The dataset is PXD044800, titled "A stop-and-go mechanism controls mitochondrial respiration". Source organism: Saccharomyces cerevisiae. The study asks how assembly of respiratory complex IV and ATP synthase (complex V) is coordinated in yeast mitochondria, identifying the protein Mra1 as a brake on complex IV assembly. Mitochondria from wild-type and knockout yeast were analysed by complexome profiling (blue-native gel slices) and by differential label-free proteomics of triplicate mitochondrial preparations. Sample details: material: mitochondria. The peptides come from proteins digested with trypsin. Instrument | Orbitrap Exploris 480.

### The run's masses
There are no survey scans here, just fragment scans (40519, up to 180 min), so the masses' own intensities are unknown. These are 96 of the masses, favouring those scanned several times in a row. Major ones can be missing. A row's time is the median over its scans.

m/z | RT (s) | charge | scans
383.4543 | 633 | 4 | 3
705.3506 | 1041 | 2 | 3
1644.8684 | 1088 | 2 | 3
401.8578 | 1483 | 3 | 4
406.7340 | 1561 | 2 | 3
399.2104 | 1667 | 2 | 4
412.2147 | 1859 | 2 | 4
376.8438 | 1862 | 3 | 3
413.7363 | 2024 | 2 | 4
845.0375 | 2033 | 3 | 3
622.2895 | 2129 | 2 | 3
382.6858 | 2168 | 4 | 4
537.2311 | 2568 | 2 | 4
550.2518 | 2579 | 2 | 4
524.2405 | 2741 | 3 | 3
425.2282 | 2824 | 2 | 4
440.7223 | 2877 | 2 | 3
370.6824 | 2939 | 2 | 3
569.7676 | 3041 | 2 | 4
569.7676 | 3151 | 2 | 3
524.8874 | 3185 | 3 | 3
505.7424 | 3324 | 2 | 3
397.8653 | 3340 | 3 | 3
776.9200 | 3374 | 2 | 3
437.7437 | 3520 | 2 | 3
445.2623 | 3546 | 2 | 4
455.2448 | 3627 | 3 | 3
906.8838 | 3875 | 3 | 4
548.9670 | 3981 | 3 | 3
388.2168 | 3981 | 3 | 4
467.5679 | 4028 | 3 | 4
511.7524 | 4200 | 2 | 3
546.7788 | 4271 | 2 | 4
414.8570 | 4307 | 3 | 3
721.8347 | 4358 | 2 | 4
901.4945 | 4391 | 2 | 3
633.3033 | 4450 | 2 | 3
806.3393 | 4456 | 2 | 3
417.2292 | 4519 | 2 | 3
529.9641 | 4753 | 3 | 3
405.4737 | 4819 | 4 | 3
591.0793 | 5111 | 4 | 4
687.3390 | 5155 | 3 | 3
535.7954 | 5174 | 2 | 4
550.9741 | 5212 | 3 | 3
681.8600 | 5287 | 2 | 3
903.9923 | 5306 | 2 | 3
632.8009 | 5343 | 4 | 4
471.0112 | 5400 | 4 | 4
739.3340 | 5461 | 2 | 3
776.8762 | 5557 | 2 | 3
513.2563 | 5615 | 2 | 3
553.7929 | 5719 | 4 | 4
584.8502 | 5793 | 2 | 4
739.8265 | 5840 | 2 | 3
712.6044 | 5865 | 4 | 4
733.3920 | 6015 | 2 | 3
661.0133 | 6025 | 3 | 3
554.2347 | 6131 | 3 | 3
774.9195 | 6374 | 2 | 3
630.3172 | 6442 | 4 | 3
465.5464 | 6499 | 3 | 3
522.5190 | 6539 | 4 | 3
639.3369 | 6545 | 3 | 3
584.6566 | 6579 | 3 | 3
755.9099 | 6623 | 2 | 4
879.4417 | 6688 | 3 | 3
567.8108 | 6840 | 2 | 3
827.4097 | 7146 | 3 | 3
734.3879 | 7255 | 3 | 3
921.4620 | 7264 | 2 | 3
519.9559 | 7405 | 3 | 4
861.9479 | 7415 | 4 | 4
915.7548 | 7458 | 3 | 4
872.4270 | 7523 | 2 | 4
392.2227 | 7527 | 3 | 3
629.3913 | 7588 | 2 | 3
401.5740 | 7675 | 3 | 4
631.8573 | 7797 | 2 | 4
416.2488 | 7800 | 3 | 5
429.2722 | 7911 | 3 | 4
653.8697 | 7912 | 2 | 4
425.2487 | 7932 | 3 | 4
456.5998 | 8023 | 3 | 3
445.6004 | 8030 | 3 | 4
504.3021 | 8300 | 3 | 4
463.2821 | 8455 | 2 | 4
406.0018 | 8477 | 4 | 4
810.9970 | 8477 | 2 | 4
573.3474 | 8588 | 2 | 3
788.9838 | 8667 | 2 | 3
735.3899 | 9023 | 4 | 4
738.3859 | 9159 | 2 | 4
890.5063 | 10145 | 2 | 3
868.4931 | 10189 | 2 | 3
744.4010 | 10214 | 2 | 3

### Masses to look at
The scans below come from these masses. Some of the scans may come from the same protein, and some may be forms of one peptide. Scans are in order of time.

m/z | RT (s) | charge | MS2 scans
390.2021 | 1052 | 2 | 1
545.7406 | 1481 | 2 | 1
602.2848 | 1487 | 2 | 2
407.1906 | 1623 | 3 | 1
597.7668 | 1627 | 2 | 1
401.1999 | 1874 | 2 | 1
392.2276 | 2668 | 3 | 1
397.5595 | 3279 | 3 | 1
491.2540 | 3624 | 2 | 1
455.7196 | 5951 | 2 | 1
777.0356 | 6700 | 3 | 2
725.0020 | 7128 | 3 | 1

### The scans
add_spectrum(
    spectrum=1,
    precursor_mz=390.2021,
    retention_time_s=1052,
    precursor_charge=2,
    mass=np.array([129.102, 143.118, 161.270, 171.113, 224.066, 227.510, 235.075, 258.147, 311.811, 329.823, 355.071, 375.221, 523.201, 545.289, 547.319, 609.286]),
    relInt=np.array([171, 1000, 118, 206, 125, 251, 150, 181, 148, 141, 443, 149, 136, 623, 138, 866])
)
ID: AVSM(ox)VEK
How sure: 80%
From: Mitochondrial import inner membrane translocase subunit TIM21 (TIM21, P53220), if the peptide is right
Marked peaks: 375.221 -> y3, 609.286 -> y5, 171.113 -> b2, 258.147 -> b3, 129.102 -> y1-H2O, 545.289 -> y5-CH4SO, 143.118 -> a2, 235.075 -> int(SM(ox))

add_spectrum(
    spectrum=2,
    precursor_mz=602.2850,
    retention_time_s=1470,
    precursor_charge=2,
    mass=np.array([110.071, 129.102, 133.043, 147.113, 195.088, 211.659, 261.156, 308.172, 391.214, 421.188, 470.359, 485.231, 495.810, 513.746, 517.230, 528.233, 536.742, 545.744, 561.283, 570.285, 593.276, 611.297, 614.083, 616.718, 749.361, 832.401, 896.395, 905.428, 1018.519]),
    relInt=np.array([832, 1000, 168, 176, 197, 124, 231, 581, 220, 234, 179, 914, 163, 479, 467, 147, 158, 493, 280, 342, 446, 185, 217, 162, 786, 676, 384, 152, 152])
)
ID: IGHM(ox)GVTAC(cam)NK
How sure: 99%
From: Alanine--glyoxylate aminotransferase 1 (AGX1, P43567)
Marked peaks: 147.113 -> y1, 261.156 -> y2, 421.188 -> y3, 593.276 -> y5, 749.361 -> y7, 896.395 -> y8, 517.230 -> y9^2+, 545.744 -> y10^2+, 308.172 -> b3, 611.297 -> b6, 129.102 -> y1-H2O, 832.401 -> y8-CH4SO, 485.231 -> y9-CH4SO^2+, 513.746 -> y10-CH4SO^2+, 536.742 -> y10-H2O^2+, 570.285 -> prec-CH4SO^2+, 195.088 -> int(GH), 110.071 -> immonium H, 133.043 -> immonium C(cam)

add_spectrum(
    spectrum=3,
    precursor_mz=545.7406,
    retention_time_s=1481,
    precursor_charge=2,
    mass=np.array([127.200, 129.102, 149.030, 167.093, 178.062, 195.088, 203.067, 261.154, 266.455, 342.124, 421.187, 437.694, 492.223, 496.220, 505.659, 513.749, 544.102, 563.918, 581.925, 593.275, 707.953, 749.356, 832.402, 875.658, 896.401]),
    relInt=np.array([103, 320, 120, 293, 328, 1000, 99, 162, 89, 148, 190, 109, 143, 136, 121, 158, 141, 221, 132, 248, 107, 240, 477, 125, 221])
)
Compared with scan 2, the neutral mass is about 113.09 Da lighter. Shared peaks include scan 2's y2, y3, y5, y7 and y8. Moved by the same mass: that scan's b3 to 195.088 (b2 here).
ID: GHM(ox)GVTAC(cam)NK
How sure: 99%
From: Alanine--glyoxylate aminotransferase 1 (AGX1, P43567)
Marked peaks: 261.154 -> y2, 421.187 -> y3, 492.223 -> y4, 593.275 -> y5, 749.356 -> y7, 896.401 -> y8, 195.088 -> b2, 342.124 -> b3, 129.102 -> y1-H2O, 832.402 -> y8-CH4SO, 167.093 -> a2

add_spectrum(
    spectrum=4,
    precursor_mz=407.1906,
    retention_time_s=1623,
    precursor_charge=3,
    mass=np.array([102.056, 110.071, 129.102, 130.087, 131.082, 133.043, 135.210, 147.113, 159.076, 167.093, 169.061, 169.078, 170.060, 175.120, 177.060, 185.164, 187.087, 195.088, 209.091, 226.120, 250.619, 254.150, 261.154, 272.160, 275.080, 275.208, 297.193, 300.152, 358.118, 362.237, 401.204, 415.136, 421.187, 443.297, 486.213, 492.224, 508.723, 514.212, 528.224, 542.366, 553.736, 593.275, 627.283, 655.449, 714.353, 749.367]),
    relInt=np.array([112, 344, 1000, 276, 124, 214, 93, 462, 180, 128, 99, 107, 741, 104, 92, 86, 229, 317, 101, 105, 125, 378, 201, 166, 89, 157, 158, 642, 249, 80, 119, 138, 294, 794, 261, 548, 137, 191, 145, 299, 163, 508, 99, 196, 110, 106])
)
Compared with scan 2, the neutral mass is about 15.99 Da heavier. The peaks in common include scan 2's y1, y2, y3, y5 and y7. Shifted by that mass, divided by the ion's charge: scan 2's b6 to 627.283, y10^2+ to 553.736.
ID: IGH(ox)M(ox)GVTAC(cam)NK
How sure: 75%
From: Alanine--glyoxylate aminotransferase 1 (AGX1, P43567), if the peptide is right
Marked peaks: 147.113 -> y1, 261.154 -> y2, 131.082 -> y2^2+, 421.187 -> y3, 492.224 -> y4, 593.275 -> y5, 749.367 -> y7, 553.736 -> y10^2+, 528.224 -> b5, 627.283 -> b6, 129.102 -> y1-H2O, 130.087 -> y1-NH3, 254.150 -> int(VTA-H2O), 272.160 -> int(VTA), 358.118 -> int(GH(ox)M(ox)), 415.136 -> int(GH(ox)M(ox)G), 110.071 -> immonium H, 133.043 -> immonium C(cam)

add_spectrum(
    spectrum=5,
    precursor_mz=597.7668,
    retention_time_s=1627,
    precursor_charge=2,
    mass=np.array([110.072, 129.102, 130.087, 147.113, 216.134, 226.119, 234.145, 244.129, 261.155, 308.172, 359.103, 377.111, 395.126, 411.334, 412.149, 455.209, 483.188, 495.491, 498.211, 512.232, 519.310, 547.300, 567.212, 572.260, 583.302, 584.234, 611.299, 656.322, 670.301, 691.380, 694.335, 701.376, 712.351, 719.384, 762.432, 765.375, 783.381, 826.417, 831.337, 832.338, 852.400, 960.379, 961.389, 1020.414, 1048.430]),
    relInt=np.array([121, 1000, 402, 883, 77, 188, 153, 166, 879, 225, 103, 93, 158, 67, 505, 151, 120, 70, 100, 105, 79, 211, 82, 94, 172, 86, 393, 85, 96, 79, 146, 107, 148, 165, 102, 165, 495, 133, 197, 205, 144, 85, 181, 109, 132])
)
Compared with scan 2, the neutral mass is about 9.04 Da lighter. Recurring here: that scan's b3, b6, y1 and y2. Moved by the same mass: scan 2's y3 to 412.149, y5 to 584.234.
ID: IGHM(ox)GVTAC(triox)NK
How sure: 90%
From: Alanine--glyoxylate aminotransferase 1 (AGX1, P43567)
Marked peaks: 147.113 -> y1, 261.155 -> y2, 412.149 -> y3, 483.188 -> y4, 584.234 -> y5, 308.172 -> b3, 455.209 -> b4, 512.232 -> b5, 611.299 -> b6, 712.351 -> b7, 783.381 -> b8, 1048.430 -> b10, 129.102 -> y1-H2O, 130.087 -> y1-NH3, 244.129 -> y2-NH3, 395.126 -> y3-NH3, 567.212 -> y5-NH3, 547.300 -> b6-CH4SO, 694.335 -> b7-H2O, 719.384 -> b8-CH4SO, 765.375 -> b8-H2O, 583.302 -> a6, 110.072 -> immonium H

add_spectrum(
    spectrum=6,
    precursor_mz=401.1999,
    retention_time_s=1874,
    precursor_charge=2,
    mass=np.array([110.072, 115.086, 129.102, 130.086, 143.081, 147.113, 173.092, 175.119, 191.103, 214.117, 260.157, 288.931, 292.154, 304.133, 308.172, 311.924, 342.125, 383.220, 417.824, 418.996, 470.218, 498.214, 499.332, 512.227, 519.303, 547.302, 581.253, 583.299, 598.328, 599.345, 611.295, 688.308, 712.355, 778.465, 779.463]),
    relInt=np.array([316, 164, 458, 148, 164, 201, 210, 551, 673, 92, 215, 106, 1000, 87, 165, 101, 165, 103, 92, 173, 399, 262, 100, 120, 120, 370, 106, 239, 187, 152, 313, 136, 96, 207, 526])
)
Relative to scan 2, the neutral mass is about 402.17 Da lighter. Shared peaks include scan 2's b3 and b6. Moved by the same mass: that scan's y5 to 191.103 (y2 here).
ID: IGHM(ox)GVTA
How sure: 99%
From: Alanine--glyoxylate aminotransferase 1 (AGX1, P43567)
Marked peaks: 191.103 -> y2, 688.308 -> y7, 308.172 -> b3, 512.227 -> b5, 611.295 -> b6, 173.092 -> y2-H2O, 547.302 -> b6-CH4SO, 583.299 -> a6, 304.133 -> int(M(ox)GV), 342.125 -> int(GHM(ox)), 110.072 -> immonium H

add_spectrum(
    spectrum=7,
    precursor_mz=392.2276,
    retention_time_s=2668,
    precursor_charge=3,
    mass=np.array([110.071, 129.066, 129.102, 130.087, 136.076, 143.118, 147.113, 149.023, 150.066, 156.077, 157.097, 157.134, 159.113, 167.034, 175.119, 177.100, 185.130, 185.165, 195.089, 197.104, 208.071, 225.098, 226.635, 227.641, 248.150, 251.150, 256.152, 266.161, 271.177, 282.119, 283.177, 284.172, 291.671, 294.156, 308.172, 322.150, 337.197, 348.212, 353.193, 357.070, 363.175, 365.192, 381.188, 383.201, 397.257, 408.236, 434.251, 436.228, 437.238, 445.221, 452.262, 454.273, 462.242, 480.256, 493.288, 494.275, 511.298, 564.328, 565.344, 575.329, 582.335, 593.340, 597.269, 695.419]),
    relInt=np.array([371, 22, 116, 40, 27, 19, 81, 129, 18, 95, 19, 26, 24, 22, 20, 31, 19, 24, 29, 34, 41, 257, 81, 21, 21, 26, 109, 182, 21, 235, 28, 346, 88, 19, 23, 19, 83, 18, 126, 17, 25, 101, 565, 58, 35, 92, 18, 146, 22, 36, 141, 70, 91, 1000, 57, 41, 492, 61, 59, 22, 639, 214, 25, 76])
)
ID: SHGVVIAGGIHK
How sure: 99%
From: Alanine--glyoxylate aminotransferase 1 (AGX1, P43567)
Marked peaks: 147.113 -> y1, 284.172 -> y2, 397.257 -> y3, 454.273 -> y4, 227.641 -> y4^2+, 511.298 -> y5, 256.152 -> y5^2+, 582.335 -> y6, 291.671 -> y6^2+, 695.419 -> y7, 348.212 -> y7^2+, 225.098 -> b2, 282.119 -> b3, 381.188 -> b4, 480.256 -> b5, 593.340 -> b6, 129.102 -> y1-H2O, 130.087 -> y1-NH3, 266.161 -> y2-H2O, 494.275 -> y5-NH3, 363.175 -> b4-H2O, 462.242 -> b5-H2O, 575.329 -> b6-H2O, 197.104 -> a2, 353.193 -> a4, 452.262 -> a5, 565.344 -> a6, 129.066 -> int(AG), 157.097 -> int(GV), 157.134 -> int(IA-CO), 185.130 -> int(IA), 195.089 -> int(HG), 251.150 -> int(IH), 294.156 -> int(HGV), 308.172 -> int(GIH), 365.192 -> int(GGIH), 110.071 -> immonium H

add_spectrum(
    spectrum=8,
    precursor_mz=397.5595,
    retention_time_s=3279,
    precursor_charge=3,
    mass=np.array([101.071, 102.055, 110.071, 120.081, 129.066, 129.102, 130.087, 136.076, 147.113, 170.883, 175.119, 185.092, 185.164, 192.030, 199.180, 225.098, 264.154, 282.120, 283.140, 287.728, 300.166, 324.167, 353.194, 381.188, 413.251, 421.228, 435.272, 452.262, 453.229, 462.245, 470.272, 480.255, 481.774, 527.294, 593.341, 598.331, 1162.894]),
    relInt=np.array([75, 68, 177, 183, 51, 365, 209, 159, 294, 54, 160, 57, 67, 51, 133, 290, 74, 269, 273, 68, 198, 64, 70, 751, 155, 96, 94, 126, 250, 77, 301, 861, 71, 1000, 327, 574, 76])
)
Against scan 7, the neutral mass is about 16.00 Da heavier. Shared peaks include scan 7's b2, b3, b4, b5, b6 and y1. Shifted by that mass, divided by the ion's charge: that scan's y2 to 300.166, y3 to 413.251, y4 to 470.272, y5 to 527.294, y5^2+ to 264.154.
ID: SHGVVIAGGIH(ox)K
How sure: 90%
From: Alanine--glyoxylate aminotransferase 1 (AGX1, P43567)
Marked peaks: 147.113 -> y1, 300.166 -> y2, 413.251 -> y3, 470.272 -> y4, 527.294 -> y5, 264.154 -> y5^2+, 598.331 -> y6, 225.098 -> b2, 282.120 -> b3, 381.188 -> b4, 480.255 -> b5, 593.341 -> b6, 129.102 -> y1-H2O, 130.087 -> y1-NH3, 283.140 -> y2-NH3, 452.262 -> y4-H2O, 462.245 -> b5-H2O, 353.194 -> a4, 101.071 -> int(AG-CO), 129.066 -> int(AG), 324.167 -> int(GIH(ox)), 110.071 -> immonium H

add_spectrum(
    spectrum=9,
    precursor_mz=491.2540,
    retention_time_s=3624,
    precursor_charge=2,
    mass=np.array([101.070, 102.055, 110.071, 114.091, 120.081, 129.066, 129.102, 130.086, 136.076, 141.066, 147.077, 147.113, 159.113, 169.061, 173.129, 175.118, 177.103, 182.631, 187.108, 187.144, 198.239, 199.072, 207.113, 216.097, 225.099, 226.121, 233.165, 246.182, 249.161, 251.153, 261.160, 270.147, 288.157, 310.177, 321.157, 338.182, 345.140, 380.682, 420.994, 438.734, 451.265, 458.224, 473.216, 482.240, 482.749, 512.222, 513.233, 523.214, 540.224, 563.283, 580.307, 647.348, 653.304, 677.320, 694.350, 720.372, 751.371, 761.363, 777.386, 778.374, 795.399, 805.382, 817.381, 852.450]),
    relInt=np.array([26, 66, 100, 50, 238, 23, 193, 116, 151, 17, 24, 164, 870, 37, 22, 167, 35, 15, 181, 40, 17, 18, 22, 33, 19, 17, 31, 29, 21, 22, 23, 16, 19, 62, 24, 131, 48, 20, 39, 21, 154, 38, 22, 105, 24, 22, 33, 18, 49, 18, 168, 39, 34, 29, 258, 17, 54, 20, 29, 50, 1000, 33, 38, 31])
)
ID: SVTNELYR
How sure: 99%
From: Mitochondrial FAD carrier protein FLX1 (FLX1, P40464)
Marked peaks: 175.118 -> y1, 338.182 -> y2, 451.265 -> y3, 580.307 -> y4, 694.350 -> y5, 795.399 -> y6, 187.108 -> b2, 288.157 -> b3, 321.157 -> y2-NH3, 563.283 -> y4-NH3, 677.320 -> y5-NH3, 777.386 -> y6-H2O, 778.374 -> y6-NH3, 438.734 -> y7-H2O^2+, 270.147 -> b3-H2O, 513.233 -> b5-H2O, 159.113 -> a2, 216.097 -> int(TN), 345.140 -> int(TNE), 458.224 -> int(TNEL), 102.055 -> immonium E, 136.076 -> immonium Y

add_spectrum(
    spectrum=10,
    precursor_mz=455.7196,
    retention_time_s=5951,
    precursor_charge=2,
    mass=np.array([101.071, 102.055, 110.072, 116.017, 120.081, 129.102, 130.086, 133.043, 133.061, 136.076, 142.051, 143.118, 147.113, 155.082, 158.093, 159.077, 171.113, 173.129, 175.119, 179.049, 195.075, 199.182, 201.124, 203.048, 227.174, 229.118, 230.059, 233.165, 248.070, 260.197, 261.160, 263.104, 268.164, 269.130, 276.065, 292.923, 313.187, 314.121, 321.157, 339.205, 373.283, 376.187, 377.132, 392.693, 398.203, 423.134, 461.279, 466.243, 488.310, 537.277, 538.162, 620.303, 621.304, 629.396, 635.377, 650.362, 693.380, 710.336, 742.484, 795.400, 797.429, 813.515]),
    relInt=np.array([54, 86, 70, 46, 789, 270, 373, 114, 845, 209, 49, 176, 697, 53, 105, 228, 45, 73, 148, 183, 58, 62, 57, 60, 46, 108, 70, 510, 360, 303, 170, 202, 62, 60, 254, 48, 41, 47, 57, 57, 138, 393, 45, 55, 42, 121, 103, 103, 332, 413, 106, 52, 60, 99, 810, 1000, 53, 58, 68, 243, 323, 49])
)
ID: N(deam)C(cam)FDLIK
How sure: 99%
From: Alanine--glyoxylate aminotransferase 1 (AGX1, P43567) (or a close relative)
Marked peaks: 147.113 -> y1, 260.197 -> y2, 373.283 -> y3, 488.310 -> y4, 635.377 -> y5, 795.400 -> y6, 398.203 -> y6^2+, 276.065 -> b2, 423.134 -> b3, 538.162 -> b4, 129.102 -> y1-H2O, 130.086 -> y1-NH3, 248.070 -> a2, 376.187 -> int(FDL), 120.081 -> immonium F, 133.043 -> immonium C(cam)

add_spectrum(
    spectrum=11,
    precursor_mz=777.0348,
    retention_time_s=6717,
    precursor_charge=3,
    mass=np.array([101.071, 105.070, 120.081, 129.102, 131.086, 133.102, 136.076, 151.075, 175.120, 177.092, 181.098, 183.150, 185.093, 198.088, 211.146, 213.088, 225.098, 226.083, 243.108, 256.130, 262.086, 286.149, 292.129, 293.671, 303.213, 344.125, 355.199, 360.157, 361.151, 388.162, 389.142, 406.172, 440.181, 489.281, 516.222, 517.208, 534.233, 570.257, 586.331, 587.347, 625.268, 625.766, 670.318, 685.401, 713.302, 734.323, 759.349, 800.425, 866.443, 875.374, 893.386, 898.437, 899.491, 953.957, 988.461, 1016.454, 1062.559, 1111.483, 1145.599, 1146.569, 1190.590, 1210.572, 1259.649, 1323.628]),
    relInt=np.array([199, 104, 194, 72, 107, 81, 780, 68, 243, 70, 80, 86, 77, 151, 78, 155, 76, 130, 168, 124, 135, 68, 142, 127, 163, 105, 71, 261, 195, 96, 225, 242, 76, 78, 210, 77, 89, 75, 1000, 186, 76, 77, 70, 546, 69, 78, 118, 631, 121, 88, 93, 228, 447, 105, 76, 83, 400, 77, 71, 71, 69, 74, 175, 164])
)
ID: QNYQPDFINM(ox)YVDVPGEKR
How sure: 99%
From: Mitochondrial import inner membrane translocase subunit TIM21 (TIM21, P53220)
Marked peaks: 175.120 -> y1, 303.213 -> y2, 489.281 -> y4, 586.331 -> y5, 293.671 -> y5^2+, 685.401 -> y6, 800.425 -> y7, 899.491 -> y8, 1062.559 -> y9, 1323.628 -> y11, 898.437 -> y15^2+, 243.108 -> b2, 406.172 -> b3, 534.233 -> b4, 893.386 -> b7, 1145.599 -> y10-CH4SO, 866.443 -> y15-CH4SO^2+, 953.957 -> y16-NH3^2+, 225.098 -> b2-H2O, 226.083 -> b2-NH3, 388.162 -> b3-H2O, 389.142 -> b3-NH3, 516.222 -> b4-H2O, 517.208 -> b4-NH3, 875.374 -> b7-H2O, 988.461 -> b8-H2O, 101.071 -> a1, 185.093 -> int(PD-CO), 213.088 -> int(PD), 262.086 -> int(NM(ox)), 292.129 -> int(YQ), 360.157 -> int(PDF), 734.323 -> int(PDFINM(ox)), 120.081 -> immonium F, 136.076 -> immonium Y

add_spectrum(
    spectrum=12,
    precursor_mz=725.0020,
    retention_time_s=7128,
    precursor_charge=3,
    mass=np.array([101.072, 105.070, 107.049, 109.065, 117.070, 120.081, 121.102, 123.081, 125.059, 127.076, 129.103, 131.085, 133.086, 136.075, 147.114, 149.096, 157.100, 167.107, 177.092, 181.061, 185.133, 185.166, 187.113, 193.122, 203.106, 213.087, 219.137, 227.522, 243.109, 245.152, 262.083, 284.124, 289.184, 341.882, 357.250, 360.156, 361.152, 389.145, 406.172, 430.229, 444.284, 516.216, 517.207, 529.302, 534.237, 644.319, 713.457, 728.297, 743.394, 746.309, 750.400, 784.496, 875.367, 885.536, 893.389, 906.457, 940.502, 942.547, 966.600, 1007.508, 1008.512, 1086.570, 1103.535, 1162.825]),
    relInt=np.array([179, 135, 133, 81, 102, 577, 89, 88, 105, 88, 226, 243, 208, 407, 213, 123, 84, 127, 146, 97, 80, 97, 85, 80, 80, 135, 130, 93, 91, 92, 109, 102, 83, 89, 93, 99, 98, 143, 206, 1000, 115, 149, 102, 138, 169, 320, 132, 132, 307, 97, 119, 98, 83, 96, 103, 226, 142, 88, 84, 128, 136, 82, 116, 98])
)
Compared with scan 11, the neutral mass is about 156.10 Da lighter. Shared peaks include that scan's b2, b3, b4 and b7. Moved by the same mass: scan 11's y2 to 147.114 (y1 here), y5 to 430.229 (y4 here), y6 to 529.302 (y5 here), y7 to 644.319 (y6 here), y8 to 743.394 (y7 here).
ID: QNYQPDFINM(ox)YVDVPGEK
How sure: 99%
From: Mitochondrial import inner membrane translocase subunit TIM21 (TIM21, P53220)
Marked peaks: 147.114 -> y1, 430.229 -> y4, 529.302 -> y5, 644.319 -> y6, 743.394 -> y7, 906.457 -> y8, 243.109 -> b2, 406.172 -> b3, 534.237 -> b4, 746.309 -> b6, 893.389 -> b7, 129.103 -> y1-H2O, 1103.535 -> y10-CH4SO, 389.145 -> b3-NH3, 516.216 -> b4-H2O, 517.207 -> b4-NH3, 728.297 -> b6-H2O, 875.367 -> b7-H2O, 101.072 -> a1, 213.087 -> int(PD), 262.083 -> int(NM(ox)), 284.124 -> int(PGE), 360.156 -> int(PDF), 120.081 -> immonium F, 136.075 -> immonium Y

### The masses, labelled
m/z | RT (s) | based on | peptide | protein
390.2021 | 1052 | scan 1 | AVSM(ox)VEK (uncertain) | TIM21, if the peptide is right
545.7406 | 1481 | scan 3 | GHM(ox)GVTAC(cam)NK | AGX1
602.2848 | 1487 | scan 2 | IGHM(ox)GVTAC(cam)NK | AGX1
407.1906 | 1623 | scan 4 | IGH(ox)M(ox)GVTAC(cam)NK (uncertain) | AGX1, if the peptide is right
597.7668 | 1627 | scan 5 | IGHM(ox)GVTAC(triox)NK | AGX1
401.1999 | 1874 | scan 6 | IGHM(ox)GVTA | AGX1
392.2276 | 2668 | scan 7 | SHGVVIAGGIHK | AGX1
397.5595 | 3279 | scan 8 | SHGVVIAGGIH(ox)K | AGX1
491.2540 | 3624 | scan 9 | SVTNELYR | FLX1
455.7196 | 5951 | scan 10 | N(deam)C(cam)FDLIK | AGX1 (or a close relative)
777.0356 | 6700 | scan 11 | QNYQPDFINM(ox)YVDVPGEKR | TIM21
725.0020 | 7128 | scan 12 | QNYQPDFINM(ox)YVDVPGEK | TIM21

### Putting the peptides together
- Scans 2, 3, 5, 6, 7, 8 and 10: 5 peptides of Alanine--glyoxylate aminotransferase 1 (AGX1, P43567). These scans cover residues 335-346, 355-365 and 372-378 of its 385 residues. 1 of the peptides could also come from a close relative. Scan 4 may belong here too.
- Scans 11 and 12: 2 peptides of Mitochondrial import inner membrane translocase subunit TIM21 (TIM21, P53220). These scans cover residues 194-212 of its 239 residues. Scan 1 may belong here too.